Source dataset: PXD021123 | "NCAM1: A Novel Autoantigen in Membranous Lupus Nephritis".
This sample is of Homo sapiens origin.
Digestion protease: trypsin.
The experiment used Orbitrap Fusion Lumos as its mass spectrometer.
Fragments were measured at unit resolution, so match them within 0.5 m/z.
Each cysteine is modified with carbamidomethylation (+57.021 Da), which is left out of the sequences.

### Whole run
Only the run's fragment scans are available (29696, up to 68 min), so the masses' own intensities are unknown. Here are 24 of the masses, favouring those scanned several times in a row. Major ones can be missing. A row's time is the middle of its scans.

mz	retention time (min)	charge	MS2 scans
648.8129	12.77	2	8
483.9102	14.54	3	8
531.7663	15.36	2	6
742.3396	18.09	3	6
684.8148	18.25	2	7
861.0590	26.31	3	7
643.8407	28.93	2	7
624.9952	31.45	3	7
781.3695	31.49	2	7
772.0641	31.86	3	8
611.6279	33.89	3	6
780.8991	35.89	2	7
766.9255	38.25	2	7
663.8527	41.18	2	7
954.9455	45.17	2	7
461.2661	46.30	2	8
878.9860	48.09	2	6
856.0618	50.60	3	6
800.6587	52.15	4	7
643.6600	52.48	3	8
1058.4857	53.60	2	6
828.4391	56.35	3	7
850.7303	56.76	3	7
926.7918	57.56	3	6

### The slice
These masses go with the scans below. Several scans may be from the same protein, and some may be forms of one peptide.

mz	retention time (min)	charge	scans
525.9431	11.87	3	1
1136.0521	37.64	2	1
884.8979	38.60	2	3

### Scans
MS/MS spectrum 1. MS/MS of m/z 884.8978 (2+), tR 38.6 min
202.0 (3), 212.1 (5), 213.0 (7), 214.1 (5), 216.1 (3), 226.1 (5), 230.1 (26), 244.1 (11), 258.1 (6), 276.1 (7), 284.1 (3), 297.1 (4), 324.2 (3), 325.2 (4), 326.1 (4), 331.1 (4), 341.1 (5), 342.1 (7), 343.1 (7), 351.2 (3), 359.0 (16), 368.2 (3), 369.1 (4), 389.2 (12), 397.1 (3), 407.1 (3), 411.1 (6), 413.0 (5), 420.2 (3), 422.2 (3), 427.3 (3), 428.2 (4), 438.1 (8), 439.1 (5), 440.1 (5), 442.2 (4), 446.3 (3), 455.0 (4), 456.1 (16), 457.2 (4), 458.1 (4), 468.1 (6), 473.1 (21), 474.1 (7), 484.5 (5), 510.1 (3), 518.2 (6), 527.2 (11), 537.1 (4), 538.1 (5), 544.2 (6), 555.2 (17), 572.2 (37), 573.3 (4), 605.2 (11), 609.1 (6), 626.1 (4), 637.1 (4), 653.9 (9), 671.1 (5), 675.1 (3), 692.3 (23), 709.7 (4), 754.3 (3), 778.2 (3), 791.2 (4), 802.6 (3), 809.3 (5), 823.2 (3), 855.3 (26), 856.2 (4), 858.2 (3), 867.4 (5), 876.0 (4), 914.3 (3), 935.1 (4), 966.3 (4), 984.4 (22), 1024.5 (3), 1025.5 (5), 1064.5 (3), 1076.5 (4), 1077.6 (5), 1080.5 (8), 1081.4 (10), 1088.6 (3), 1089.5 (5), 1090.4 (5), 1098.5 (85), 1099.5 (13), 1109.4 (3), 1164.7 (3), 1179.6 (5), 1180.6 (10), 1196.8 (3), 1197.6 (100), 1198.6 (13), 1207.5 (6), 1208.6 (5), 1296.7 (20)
Ranking:
1. DNENVVNEYSSELEK	99%
Source protein: Fibrinogen beta chain (FGB, P02675)
What each peak is: 202.0 -> a(2) | 212.1 -> b(2)-18 | 213.0 -> b(2)-17 | 230.1 -> b(2) | 258.1 -> y(2)-18 | 276.1 -> y(2) | 331.1 -> a(3) | 341.1 -> b(3)-18 | 342.1 -> b(3)-17 | 359.0 -> b(3) | 389.2 -> y(3) | 455.0 -> b(4)-18 | 456.1 -> b(4)-17 | 457.2 -> b(4)-17 13C | 473.1 -> b(4) | 474.1 -> b(4) 13C | 518.2 -> y(4) | 544.2 -> a(5) | 555.2 -> b(5)-17 | 572.2 -> b(5) | 573.3 -> b(5) 13C | 605.2 -> y(5) | 692.3 -> y(6) | 855.3 -> y(7) | 856.2 -> y(7) 13C | 914.3 -> b(8) | 984.4 -> y(8) | 1080.5 -> y(9)-18 | 1081.4 -> y(9)-17 | 1098.5 -> y(9) | 1099.5 -> y(9) 13C | 1179.6 -> y(10)-18 | 1180.6 -> y(10)-17 | 1197.6 -> y(10) | 1198.6 -> y(10) 13C | 1296.7 -> y(11)

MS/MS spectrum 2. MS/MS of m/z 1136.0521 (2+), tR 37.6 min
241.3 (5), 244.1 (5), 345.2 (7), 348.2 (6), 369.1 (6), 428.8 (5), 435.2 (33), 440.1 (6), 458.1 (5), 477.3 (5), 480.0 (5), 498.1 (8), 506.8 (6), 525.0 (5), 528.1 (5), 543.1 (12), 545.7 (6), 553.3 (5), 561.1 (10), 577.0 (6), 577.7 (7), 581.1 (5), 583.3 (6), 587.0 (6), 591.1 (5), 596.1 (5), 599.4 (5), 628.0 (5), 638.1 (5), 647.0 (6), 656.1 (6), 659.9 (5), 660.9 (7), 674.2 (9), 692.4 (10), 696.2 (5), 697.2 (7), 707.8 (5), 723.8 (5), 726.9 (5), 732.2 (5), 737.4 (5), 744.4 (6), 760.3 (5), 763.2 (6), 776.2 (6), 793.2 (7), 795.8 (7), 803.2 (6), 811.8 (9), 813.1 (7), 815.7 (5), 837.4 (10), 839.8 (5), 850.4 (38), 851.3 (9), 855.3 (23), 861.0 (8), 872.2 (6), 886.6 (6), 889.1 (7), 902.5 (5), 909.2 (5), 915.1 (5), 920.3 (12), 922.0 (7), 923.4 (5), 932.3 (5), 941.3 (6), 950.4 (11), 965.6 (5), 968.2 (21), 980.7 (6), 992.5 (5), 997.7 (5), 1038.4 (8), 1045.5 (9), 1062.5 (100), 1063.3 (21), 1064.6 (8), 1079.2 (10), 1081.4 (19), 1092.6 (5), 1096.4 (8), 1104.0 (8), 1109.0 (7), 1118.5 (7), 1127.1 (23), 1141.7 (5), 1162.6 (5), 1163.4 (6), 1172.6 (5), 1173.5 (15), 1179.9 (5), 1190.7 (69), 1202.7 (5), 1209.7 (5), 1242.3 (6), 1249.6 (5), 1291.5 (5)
Ranking:
1. GGETSEMYLIQPDSSVK(+14.02)PYR	90%
Source protein: Fibrinogen beta chain (FGB, P02675)
What each peak is: 244.1 -> b(3) | 345.2 -> b(4) | 435.2 -> y(3) | 543.1 -> b(6)-18 | 561.1 -> b(6) | 674.2 -> b(7)-18 | 837.4 -> b(8)-18 | 850.4 -> y(7) | 851.3 -> y(7) 13C | 855.3 -> b(8) | 920.3 -> y(15)^2 | 950.4 -> b(9)-18 | 965.6 -> y(8) | 968.2 -> b(9) | 1045.5 -> y(9)-17 | 1062.5 -> y(9) | 1079.2 -> y(18)^2 | 1081.4 -> b(10) | 1127.1 -> precursor-18^2 | 1172.6 -> y(10)-18 | 1173.5 -> y(10)-17 | 1190.7 -> y(10)

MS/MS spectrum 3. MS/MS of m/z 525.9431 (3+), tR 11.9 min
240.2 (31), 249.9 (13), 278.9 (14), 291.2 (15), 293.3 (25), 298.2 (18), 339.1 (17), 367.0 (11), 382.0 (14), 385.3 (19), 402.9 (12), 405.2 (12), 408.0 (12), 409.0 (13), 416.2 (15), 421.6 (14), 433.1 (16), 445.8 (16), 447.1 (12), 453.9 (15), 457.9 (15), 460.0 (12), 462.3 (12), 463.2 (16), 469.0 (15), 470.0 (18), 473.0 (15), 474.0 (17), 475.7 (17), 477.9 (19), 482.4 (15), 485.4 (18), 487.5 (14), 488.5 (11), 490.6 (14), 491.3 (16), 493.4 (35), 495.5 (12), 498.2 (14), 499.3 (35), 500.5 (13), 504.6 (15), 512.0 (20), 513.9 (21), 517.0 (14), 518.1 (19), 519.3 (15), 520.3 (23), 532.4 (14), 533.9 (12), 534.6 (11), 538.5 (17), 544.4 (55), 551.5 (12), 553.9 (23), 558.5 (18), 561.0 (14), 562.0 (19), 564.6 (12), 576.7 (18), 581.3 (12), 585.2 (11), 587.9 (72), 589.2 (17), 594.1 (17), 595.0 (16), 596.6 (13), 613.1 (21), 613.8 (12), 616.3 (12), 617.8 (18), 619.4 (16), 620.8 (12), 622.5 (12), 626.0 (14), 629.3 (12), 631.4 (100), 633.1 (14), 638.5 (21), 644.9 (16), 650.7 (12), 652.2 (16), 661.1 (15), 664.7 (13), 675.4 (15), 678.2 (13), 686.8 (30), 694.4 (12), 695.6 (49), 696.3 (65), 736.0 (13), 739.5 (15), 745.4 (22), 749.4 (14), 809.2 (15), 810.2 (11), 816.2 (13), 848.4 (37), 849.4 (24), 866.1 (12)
Ranking:
1. ANESSPK(+14.02)PVGPPPER	85%
2. something else	15%
Source protein: Allograft inflammatory factor 1-like (AIF1L, Q9BQI0)
What each peak is: 491.3 -> b(10)^2 | 498.2 -> y(4) | 544.4 -> y(10)^2 | 587.9 -> y(11)^2 | 631.4 -> y(12)^2 | 652.2 -> y(6) | 696.3 -> y(13)^2 | 848.4 -> y(8) | 849.4 -> y(8) 13C

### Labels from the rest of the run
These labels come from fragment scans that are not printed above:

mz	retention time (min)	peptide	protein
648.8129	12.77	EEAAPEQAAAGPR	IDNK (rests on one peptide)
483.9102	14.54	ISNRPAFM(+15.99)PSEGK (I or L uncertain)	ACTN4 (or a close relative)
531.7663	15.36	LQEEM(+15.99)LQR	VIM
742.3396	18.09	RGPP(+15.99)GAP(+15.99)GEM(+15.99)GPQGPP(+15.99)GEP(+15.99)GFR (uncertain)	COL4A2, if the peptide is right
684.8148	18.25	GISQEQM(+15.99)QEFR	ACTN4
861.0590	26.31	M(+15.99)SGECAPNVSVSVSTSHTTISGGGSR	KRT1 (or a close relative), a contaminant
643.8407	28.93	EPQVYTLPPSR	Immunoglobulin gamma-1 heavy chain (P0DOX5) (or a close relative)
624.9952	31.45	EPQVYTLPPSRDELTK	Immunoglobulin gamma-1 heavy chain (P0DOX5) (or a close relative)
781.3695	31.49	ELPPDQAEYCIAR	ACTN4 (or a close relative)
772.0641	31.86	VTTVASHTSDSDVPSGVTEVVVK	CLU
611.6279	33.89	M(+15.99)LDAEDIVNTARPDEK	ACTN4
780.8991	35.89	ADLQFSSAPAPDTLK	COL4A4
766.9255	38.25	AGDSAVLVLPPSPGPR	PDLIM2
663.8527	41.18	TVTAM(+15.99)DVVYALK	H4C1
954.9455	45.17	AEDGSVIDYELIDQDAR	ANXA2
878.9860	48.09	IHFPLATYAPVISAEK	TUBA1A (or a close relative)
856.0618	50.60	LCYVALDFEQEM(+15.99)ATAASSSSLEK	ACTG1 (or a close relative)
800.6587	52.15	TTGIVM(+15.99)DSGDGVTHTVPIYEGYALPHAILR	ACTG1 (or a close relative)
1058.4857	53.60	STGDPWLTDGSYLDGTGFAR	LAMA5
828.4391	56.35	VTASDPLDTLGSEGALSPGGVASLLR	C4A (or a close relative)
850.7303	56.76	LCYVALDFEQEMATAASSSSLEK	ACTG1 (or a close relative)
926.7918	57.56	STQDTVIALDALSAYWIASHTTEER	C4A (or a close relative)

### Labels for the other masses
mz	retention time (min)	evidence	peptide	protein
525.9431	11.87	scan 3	ANESSPK(+14.02)PVGPPPER	AIF1L
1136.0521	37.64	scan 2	GGETSEMYLIQPDSSVK(+14.02)PYR	FGB
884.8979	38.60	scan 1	DNENVVNEYSSELEK	FGB
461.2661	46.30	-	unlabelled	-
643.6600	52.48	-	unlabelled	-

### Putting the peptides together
- Scans 1 and 2: 2 peptides of Fibrinogen beta chain (FGB, P02675). These scans cover residues 164-178 and 248-267 of its 491 residues.